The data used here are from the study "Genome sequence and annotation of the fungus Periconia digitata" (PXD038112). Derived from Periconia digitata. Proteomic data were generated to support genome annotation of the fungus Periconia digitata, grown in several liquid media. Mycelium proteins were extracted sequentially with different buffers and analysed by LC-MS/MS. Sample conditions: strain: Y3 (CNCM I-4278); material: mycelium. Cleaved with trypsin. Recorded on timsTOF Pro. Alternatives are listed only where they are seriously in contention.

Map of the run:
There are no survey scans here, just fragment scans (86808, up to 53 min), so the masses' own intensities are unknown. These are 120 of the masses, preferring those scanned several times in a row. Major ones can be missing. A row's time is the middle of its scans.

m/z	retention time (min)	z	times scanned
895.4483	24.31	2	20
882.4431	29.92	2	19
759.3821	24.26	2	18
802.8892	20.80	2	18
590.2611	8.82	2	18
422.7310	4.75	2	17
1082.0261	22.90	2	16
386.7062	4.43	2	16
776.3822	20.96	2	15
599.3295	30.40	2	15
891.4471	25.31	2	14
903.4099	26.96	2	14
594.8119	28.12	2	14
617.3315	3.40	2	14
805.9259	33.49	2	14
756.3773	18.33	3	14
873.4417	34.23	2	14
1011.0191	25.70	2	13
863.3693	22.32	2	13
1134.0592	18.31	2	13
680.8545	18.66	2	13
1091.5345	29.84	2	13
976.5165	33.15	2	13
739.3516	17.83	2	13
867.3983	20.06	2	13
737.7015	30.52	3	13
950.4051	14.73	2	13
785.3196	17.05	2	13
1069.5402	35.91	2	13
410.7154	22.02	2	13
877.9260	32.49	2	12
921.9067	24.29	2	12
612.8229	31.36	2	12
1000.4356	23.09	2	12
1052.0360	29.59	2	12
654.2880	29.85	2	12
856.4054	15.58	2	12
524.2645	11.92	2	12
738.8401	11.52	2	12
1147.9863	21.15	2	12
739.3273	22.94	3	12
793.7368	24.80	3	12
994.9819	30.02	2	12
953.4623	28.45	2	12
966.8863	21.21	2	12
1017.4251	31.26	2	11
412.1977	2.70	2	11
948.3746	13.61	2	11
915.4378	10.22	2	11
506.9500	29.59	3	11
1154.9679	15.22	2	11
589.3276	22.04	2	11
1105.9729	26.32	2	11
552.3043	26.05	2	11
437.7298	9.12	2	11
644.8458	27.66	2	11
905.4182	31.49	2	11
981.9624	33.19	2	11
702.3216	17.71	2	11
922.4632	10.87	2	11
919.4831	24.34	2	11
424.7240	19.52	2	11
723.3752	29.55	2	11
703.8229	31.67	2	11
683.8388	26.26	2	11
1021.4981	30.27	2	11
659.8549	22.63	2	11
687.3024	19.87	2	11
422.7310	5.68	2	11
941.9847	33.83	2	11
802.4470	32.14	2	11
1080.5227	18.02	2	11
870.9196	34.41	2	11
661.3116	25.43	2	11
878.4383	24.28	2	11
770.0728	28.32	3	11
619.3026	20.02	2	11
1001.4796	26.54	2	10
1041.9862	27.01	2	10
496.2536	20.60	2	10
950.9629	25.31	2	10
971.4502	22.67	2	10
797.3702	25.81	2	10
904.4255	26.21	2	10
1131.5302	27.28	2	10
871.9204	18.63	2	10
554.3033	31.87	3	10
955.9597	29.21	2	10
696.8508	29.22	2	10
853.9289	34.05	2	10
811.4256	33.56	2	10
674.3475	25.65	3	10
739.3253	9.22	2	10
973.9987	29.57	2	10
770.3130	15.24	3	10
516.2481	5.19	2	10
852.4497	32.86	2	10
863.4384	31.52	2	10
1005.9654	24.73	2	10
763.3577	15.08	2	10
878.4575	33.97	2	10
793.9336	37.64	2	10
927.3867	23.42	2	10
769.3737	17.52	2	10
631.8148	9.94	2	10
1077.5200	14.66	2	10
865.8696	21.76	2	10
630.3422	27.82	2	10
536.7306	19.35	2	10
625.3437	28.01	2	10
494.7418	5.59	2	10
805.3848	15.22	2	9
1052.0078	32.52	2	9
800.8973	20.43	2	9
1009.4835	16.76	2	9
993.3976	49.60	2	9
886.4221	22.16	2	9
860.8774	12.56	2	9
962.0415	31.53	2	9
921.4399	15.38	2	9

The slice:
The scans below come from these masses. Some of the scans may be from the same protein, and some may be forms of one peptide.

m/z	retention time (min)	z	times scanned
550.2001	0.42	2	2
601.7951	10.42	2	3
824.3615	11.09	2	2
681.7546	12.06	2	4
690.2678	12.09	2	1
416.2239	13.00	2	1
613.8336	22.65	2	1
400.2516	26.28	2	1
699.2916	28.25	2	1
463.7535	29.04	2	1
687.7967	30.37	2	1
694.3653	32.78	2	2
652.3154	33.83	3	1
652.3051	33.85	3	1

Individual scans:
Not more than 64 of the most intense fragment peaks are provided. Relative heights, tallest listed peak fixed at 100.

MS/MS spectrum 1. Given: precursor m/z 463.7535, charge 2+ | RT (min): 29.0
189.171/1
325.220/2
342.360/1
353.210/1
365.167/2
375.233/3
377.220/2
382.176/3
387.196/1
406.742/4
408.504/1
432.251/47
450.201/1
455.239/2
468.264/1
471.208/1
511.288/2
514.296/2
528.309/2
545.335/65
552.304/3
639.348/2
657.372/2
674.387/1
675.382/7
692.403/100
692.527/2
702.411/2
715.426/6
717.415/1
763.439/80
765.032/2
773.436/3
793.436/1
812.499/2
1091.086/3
Labelled peaks:
- 432.251: y4
- 545.335: y5
- 692.403: y6
- 763.439: y7
- 382.176: b3
- 528.309: y5-NH3
- 674.387: y6-H2O
- 675.382: y6-NH3
- 455.239: p-NH3^2+
Candidate: YAFIIDGK
Est. probability: 98%
Protein: RAVE complex protein Rav1 C-terminal domain-containing protein (PDIGIT_LOCUS3821, A0A9W4U9D8)

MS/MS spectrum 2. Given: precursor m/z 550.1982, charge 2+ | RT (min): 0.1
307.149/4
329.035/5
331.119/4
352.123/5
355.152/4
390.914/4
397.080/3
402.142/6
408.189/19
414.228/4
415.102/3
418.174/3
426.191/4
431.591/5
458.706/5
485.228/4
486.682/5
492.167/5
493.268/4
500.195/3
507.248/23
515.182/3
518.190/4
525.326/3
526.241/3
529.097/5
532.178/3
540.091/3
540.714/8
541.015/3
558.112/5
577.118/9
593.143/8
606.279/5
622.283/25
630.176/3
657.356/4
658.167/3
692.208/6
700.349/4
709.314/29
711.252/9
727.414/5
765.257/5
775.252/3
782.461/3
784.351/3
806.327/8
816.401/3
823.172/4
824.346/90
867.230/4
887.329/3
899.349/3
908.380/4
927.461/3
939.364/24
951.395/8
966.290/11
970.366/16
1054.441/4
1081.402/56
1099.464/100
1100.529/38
Labelled peaks:
- 307.149: y2
- 408.189: y3
- 507.248: y4
- 622.283: y5
- 709.314: y6
- 824.346: y7
- 939.364: y8
- 593.143: b5
- 692.208: b6
- 806.327: y7-H2O
- 775.252: b7-H2O
Candidate: C[Carbamidomethyl]DDSDVTC[Carbamidomethyl]K
Est. probability: 99%
Protein: Uncharacterized protein (PDIGIT_LOCUS4528, A0A9W4U9X3)

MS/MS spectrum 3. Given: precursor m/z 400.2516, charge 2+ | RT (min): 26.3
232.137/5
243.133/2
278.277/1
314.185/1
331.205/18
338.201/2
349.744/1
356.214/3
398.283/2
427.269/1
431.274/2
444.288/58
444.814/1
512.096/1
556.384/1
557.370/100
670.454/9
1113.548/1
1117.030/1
Labelled peaks:
- 444.288: y4
- 557.370: y5
- 670.454: y6
- 243.133: b2
- 356.214: b3
- 338.201: b3-H2O
Candidate: EIIVGLR
Est. probability: 98%
Protein: ATP-dependent DNA helicase PIF1 (PIF1, A0A9W4UE87)

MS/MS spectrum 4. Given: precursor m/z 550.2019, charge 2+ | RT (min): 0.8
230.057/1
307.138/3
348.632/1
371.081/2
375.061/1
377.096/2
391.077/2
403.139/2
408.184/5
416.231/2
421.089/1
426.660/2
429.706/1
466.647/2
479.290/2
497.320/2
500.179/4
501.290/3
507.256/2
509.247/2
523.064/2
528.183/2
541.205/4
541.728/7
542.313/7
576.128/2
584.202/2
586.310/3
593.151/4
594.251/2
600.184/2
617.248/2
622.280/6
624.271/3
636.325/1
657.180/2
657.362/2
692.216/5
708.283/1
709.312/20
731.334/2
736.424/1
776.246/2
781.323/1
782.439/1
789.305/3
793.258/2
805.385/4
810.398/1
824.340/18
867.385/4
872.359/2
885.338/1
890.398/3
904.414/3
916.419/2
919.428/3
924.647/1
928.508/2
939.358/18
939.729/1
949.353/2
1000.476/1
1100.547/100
The same precursor as scan 2. Shared peaks include scan 2's b5, b6, y3, y4, y5, y6, y7 and y8.
Labelled peaks:
- 307.138: y2
- 408.184: y3
- 507.256: y4
- 622.280: y5
- 709.312: y6
- 824.340: y7
- 939.358: y8
- 593.151: b5
- 692.216: b6
- 793.258: b7
- 541.205: p-H2O^2+
Candidate: C[Carbamidomethyl]DDSDVTC[Carbamidomethyl]K
Est. probability: 99%
Protein: Uncharacterized protein (PDIGIT_LOCUS4528, A0A9W4U9X3)

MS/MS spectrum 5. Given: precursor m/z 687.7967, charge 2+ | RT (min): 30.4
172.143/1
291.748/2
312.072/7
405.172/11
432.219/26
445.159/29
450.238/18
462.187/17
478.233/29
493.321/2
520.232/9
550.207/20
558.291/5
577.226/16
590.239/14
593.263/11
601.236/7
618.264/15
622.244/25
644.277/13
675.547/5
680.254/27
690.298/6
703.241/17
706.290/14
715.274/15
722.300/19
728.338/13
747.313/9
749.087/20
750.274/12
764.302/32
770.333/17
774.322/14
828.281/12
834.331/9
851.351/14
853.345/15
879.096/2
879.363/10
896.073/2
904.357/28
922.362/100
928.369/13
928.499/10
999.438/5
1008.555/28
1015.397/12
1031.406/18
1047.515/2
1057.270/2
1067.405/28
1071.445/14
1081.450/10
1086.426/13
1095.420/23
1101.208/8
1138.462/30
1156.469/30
Labelled peaks: nothing assigned
Candidate: no peptide assigned

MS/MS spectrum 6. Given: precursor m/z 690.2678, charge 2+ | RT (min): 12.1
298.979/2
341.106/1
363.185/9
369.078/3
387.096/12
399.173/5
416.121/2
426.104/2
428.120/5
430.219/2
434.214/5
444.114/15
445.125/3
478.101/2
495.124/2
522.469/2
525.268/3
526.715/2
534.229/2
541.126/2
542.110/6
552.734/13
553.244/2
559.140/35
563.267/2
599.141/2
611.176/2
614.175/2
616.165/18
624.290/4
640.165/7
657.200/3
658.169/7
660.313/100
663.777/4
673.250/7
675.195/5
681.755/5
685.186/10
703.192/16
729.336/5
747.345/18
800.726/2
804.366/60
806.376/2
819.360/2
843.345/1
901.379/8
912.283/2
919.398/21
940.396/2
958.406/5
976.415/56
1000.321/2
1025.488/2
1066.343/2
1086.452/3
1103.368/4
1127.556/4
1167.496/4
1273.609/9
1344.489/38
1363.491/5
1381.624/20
Labelled peaks:
- 363.185: y3
- 563.267: y5
- 660.313: y6
- 747.345: y7
- 804.366: y8
- 919.398: y9
- 976.415: y10
- 552.734: y11^2+
- 729.336: y7-H2O
- 901.379: y9-H2O
- 958.406: y10-H2O
- 1086.452: y11-H2O
- 387.096: b3-NH3
- 444.114: b4-NH3
- 559.140: b5-NH3
- 616.165: b6-NH3
- 703.192: b7-NH3
- 1000.321: b10-NH3
- 681.755: p-NH3^2+
Candidate: C[Carbamidomethyl]DQGDGSPEATDK
Est. probability: 99%
Protein: Uncharacterized protein (PDIGIT_LOCUS4528, A0A9W4U9X3)

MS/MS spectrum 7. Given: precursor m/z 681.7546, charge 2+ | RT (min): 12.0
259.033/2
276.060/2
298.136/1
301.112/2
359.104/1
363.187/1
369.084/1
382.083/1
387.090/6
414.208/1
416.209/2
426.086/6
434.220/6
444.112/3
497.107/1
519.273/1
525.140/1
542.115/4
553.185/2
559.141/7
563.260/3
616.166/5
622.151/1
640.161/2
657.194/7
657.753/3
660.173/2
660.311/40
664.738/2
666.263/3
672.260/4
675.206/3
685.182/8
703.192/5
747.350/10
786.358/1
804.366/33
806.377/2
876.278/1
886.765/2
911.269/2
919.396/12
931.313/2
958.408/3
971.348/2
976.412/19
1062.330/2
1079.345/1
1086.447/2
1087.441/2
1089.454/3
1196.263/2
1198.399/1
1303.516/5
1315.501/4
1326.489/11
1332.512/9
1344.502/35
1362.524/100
Compared with scan 6, the neutral mass is about 17.03 Da lighter. The peaks in common include scan 6's y3, y5, y6, y7, y8, y9 and y10.
Labelled peaks:
- 363.187: y3
- 434.220: y4
- 563.260: y5
- 660.311: y6
- 747.350: y7
- 804.366: y8
- 919.396: y9
- 976.412: y10
- 1087.441: y11
- 276.060: b2
- 387.090: b3
- 444.112: b4
- 559.141: b5
- 616.166: b6
- 703.192: b7
- 416.209: y4-H2O
- 786.358: y8-H2O
- 958.408: y10-H2O
- 369.084: b3-H2O
- 542.115: b5-NH3
- 685.182: b7-H2O
- 911.269: b9-H2O
- 1198.399: b12-H2O
- 359.104: a3
- 298.136: int(PEA)
Candidate: C[Carbamidomethyl]DQ[Ammonia-loss]GDGSPEATDK
Est. probability: 90%
Protein: Uncharacterized protein (PDIGIT_LOCUS4528, A0A9W4U9X3)

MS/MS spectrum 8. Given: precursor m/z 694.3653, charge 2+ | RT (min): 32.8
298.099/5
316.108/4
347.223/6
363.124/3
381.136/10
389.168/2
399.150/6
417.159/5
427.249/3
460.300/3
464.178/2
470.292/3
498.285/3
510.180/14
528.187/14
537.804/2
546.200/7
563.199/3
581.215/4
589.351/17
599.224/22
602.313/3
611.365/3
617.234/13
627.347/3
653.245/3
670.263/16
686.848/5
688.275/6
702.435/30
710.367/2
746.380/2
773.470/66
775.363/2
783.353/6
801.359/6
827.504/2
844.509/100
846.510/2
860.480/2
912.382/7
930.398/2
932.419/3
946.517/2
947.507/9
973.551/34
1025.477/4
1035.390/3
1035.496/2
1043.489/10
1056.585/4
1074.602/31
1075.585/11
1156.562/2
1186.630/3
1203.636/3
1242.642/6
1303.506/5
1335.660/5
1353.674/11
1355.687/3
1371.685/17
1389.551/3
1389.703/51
Labelled peaks: nothing assigned
Candidate: unknown
Several fragments fit a peptide of similar m/z: EGETEAALELLSK [z=2] - b4 417.159, b5 546.200, b7 688.275, y6 702.435, b8 801.359, y8 844.509, y9 973.551, b10 1043.489, y10 1074.602

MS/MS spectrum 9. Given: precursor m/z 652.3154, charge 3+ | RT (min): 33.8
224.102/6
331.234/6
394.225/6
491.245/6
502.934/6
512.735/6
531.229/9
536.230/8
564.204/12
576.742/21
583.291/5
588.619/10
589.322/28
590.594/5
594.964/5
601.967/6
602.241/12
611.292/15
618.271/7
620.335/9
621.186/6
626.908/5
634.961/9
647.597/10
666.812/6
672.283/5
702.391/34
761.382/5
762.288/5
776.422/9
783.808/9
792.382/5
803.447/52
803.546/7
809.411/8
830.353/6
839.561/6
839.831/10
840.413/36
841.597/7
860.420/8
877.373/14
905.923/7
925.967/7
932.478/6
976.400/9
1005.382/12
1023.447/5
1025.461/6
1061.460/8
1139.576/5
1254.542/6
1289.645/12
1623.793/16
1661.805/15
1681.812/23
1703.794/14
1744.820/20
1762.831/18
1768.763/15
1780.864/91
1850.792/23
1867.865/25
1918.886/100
Labelled peaks:
- 331.234: y3
- 589.322: y5
- 702.391: y6
- 803.447: y7
- 932.478: y8
- 761.382: y13^2+
- 840.413: y15^2+
- 1780.864: y16
- 1867.865: y17
- 672.283: b7
- 1023.447: b10
- 576.742: b11^2+
- 1661.805: y15-H2O
- 1762.831: y16-H2O
- 618.271: b12-H2O^2+
- 491.245: int(FETI)
Candidate: SSTGTTHFGFETIEEALK
Est. probability: 99%
Protein: 2-methoxy-6-polyprenyl-1,4-benzoquinol methylase, mitochondrial (COQ5, A0A9W4U8J2)

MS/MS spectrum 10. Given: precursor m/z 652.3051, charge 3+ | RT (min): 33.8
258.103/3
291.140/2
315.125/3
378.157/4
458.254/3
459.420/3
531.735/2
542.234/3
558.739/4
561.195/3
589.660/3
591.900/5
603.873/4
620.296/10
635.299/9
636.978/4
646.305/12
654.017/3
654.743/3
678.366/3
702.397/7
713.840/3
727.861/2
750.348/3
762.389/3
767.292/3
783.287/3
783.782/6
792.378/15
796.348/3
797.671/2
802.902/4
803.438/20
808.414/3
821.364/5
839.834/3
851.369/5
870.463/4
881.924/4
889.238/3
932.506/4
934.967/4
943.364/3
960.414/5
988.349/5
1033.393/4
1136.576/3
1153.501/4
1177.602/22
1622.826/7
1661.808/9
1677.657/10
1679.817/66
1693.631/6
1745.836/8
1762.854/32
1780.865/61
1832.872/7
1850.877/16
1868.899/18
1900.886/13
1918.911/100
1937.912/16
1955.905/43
Same precursor as scan 9 and at about the same time. Shared peaks include that scan's y6, y7 and y16.
Labelled peaks:
- 702.397: y6
- 803.438: y7
- 1136.576: y10
- 1679.817: y15
- 1780.865: y16
- 802.902: y14-H2O^2+
- 1661.808: y15-H2O
- 1762.854: y16-H2O
- 881.924: y16-H2O^2+
- 1850.877: y17-NH3
- 258.103: b3-H2O
- 315.125: b4-H2O
- 646.305: p-H2O^3+
Candidate: SSTGTTHFGFETIEEALK
Est. probability: 90%
Protein: 2-methoxy-6-polyprenyl-1,4-benzoquinol methylase, mitochondrial (COQ5, A0A9W4U8J2)

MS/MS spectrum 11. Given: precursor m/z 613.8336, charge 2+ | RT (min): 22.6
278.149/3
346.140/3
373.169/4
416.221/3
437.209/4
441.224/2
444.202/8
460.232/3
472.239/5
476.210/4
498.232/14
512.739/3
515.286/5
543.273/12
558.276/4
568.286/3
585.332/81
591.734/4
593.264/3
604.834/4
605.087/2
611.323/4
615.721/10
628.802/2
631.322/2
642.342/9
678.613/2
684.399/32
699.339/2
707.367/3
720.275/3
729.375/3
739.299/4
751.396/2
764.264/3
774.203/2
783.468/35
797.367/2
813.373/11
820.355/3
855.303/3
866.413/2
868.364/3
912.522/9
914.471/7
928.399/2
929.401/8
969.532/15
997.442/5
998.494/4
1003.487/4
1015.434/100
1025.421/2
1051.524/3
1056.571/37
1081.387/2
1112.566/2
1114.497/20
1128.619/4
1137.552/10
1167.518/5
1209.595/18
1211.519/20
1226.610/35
Labelled peaks:
- 585.332: y5
- 684.399: y6
- 783.468: y7
- 969.532: y9
- 1056.571: y10
- 444.202: b5
- 543.273: b6
- 642.342: b7
- 604.834: p-H2O^2+
- 373.169: int(SGEV)
Candidate: VASGEVVPEALR
Est. probability: 99%
Protein: AB hydrolase-1 domain-containing protein (PDIGIT_LOCUS5391, A0A9W4UBL0)
Probably co-isolated: IVSDDSLGYMK [z=2] - y4 498.232, y5 611.323, y7 813.373, y8 928.399, y9 1015.434, y10 1114.497

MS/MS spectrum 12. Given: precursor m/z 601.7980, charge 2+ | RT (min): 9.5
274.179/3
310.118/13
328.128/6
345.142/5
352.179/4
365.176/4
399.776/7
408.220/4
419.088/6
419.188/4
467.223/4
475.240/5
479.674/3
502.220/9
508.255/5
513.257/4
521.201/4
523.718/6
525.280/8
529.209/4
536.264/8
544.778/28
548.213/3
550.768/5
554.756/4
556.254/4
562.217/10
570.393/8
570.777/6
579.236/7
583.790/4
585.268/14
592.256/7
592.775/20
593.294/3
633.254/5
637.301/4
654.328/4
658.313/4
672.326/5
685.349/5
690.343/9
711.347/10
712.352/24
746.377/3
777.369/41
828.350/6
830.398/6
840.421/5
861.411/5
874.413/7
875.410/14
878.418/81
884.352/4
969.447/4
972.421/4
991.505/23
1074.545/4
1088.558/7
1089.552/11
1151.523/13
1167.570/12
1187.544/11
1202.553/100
Labelled peaks:
- 690.343: y6
- 777.369: y7
- 878.418: y8
- 991.505: y9
- 1088.558: y10
- 544.778: y10^2+
- 513.257: b5
- 672.326: y6-H2O
- 861.411: y8-NH3
- 536.264: y10-NH3^2+
- 408.220: b4-H2O
- 593.294: p-NH3^2+
Candidate: NPLTSNTAQEK
Est. probability: 99%
Protein: 2-methoxy-6-polyprenyl-1,4-benzoquinol methylase, mitochondrial (COQ5, A0A9W4U8J2)

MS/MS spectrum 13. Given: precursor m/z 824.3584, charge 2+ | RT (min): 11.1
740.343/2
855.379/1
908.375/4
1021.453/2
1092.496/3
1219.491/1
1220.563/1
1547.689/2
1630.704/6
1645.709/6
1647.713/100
Labelled peaks:
- 908.375: y8
- 1021.453: y9
- 1092.496: y10
- 1220.563: y11
- 740.343: b7
- 855.379: b8
- 1647.713: p
Candidate: PNESQAIDTNEC[Carbamidomethyl]AAK
Est. probability: 90%
Protein: Uncharacterized protein (PDIGIT_LOCUS4528, A0A9W4U9X3)

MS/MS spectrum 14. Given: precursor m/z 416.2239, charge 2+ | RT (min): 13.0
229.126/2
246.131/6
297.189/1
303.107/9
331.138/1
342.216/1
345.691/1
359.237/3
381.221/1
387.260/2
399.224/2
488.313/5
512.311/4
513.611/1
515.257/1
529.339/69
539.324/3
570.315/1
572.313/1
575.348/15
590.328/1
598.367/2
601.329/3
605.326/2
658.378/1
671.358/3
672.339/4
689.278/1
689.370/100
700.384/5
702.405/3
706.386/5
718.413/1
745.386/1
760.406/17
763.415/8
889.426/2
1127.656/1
Labelled peaks:
- 359.237: y3
- 529.339: y5
- 689.370: y6
- 760.406: y7
- 303.107: b3
- 229.126: y2-NH3
- 512.311: y5-NH3
- 672.339: y6-NH3
- 331.138: int(C[Carbamidomethyl]LG)
Candidate: AAC[Carbamidomethyl]LGIAR
Est. probability: 99%
Protein: Uncharacterized protein (PDIGIT_LOCUS4528, A0A9W4U9X3)

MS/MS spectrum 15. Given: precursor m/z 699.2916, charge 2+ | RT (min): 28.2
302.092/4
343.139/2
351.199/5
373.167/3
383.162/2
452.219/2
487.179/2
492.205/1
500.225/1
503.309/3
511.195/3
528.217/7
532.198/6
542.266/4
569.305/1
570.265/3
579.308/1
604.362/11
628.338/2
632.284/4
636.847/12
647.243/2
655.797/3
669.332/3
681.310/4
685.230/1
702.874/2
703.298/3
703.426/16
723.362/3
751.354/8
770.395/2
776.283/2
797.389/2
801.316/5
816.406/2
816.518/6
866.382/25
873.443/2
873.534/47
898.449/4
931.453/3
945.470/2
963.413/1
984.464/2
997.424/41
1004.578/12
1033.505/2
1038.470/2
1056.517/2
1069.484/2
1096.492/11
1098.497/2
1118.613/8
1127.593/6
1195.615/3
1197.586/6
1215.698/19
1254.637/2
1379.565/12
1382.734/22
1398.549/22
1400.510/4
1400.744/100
Labelled peaks:
- 351.199: y3
- 579.308: y5
- 751.354: y7
- 866.382: y8
- 997.424: y9
- 1096.492: y10
- 302.092: b3
- 532.198: b5
Candidate: DGEVMDGDEVFGK
Est. probability: 99%
Protein: AB hydrolase-1 domain-containing protein (PDIGIT_LOCUS5391, A0A9W4UBL0)

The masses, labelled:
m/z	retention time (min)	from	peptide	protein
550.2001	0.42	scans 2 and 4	C[Carbamidomethyl]DDSDVTC[Carbamidomethyl]K	Uncharacterized protein (A0A9W4U9X3)
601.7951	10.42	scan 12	NPLTSNTAQEK	COQ5
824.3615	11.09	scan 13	PNESQAIDTNEC[Carbamidomethyl]AAK	Uncharacterized protein (A0A9W4U9X3)
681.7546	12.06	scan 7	C[Carbamidomethyl]DQ[Ammonia-loss]GDGSPEATDK	Uncharacterized protein (A0A9W4U9X3)
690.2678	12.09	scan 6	C[Carbamidomethyl]DQGDGSPEATDK	Uncharacterized protein (A0A9W4U9X3)
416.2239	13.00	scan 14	AAC[Carbamidomethyl]LGIAR	Uncharacterized protein (A0A9W4U9X3)
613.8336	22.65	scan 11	VASGEVVPEALR	AB hydrolase-1 domain-containing protein (A0A9W4UBL0)
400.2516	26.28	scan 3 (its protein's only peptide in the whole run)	EIIVGLR	PIF1 (rests on one peptide)
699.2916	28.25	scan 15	DGEVMDGDEVFGK	AB hydrolase-1 domain-containing protein (A0A9W4UBL0)
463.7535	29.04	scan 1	YAFIIDGK	RAVE complex protein Rav1 C-terminal domain-containing protein (A0A9W4U9D8)
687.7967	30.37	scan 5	unlabelled	-
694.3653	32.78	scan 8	unlabelled	-
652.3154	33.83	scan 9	SSTGTTHFGFETIEEALK	COQ5
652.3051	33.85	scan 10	SSTGTTHFGFETIEEALK	COQ5

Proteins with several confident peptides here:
- Scans 2, 4, 6, 7, 13 and 14: 4 peptides of Uncharacterized protein (PDIGIT_LOCUS4528, A0A9W4U9X3). These scans cover residues 42-86 of its 156 residues.
- Scans 9, 10 and 12: 2 peptides of 2-methoxy-6-polyprenyl-1,4-benzoquinol methylase, mitochondrial (COQ5, A0A9W4U8J2). These scans cover residues 73-90 and 133-143 of its 342 residues.
- Scans 11 and 15: 2 peptides of AB hydrolase-1 domain-containing protein (PDIGIT_LOCUS5391, A0A9W4UBL0). These scans cover residues 230-241 and 261-273 of its 338 residues.